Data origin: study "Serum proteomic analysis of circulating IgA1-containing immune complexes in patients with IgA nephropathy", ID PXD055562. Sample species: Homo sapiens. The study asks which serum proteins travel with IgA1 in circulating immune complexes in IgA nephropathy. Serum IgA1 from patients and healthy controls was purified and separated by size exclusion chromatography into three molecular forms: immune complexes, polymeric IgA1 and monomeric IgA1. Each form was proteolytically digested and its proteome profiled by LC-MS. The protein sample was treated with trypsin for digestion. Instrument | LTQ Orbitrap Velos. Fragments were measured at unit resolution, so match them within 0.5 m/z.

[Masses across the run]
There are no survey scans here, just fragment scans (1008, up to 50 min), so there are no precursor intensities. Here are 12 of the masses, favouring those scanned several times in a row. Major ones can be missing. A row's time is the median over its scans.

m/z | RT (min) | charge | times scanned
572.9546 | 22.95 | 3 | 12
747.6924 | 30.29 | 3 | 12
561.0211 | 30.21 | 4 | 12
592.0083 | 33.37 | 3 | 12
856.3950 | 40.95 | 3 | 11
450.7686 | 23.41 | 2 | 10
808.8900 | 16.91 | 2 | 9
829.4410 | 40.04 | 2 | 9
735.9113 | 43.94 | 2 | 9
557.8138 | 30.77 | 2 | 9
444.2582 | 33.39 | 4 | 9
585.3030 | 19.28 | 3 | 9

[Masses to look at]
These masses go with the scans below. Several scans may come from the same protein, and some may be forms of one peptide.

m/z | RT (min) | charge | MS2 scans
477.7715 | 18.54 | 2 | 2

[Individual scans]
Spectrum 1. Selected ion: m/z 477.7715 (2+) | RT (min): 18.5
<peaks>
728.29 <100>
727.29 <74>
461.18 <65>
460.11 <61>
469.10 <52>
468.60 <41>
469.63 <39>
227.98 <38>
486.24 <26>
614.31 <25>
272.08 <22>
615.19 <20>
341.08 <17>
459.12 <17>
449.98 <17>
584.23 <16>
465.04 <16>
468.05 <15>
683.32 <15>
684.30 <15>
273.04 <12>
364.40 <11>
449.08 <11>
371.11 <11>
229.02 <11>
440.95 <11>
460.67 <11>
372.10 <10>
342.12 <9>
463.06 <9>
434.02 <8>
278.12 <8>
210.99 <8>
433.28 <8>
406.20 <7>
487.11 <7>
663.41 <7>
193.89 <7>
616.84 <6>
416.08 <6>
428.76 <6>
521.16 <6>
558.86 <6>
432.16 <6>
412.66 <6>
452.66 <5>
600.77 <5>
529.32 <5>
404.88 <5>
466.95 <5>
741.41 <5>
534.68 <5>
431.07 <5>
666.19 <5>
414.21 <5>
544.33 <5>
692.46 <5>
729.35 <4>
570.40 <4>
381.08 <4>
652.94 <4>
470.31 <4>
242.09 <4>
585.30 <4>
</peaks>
Fragment annotation: 210.99 (b2-NH3), 227.98 (b2), 272.08 (y2), 341.08 (b3), 364.40 (y6^2), 371.11 (y3), 468.60 (precursor-H2O^2), 486.24 (y4), 487.11 (y4+i), 584.23 (b5), 585.30 (b5+i), 614.31 (y5), 666.19 (b6-NH3), 683.32 (b6), 727.29 (y6)
Leading candidate: VQLQDVPR
Confidence in the match: 98%
Source protein: Complement C4-B (C4B, P0C0L5) (or a close relative)

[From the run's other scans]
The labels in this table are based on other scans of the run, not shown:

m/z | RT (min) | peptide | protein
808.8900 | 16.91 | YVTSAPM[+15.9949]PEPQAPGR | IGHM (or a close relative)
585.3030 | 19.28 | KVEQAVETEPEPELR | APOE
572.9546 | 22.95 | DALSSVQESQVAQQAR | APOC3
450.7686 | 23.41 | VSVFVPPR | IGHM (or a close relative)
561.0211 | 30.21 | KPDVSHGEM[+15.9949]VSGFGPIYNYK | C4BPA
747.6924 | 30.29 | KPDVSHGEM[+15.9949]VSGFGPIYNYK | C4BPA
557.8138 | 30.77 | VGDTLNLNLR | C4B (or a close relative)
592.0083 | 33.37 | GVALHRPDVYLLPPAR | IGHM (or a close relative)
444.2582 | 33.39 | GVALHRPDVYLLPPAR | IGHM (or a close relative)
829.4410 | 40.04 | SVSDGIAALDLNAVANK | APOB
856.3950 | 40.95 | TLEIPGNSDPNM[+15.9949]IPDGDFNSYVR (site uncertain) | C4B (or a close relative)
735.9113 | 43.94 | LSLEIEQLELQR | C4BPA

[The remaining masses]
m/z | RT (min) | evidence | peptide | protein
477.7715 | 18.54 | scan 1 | VQLQDVPR | C4B (or a close relative)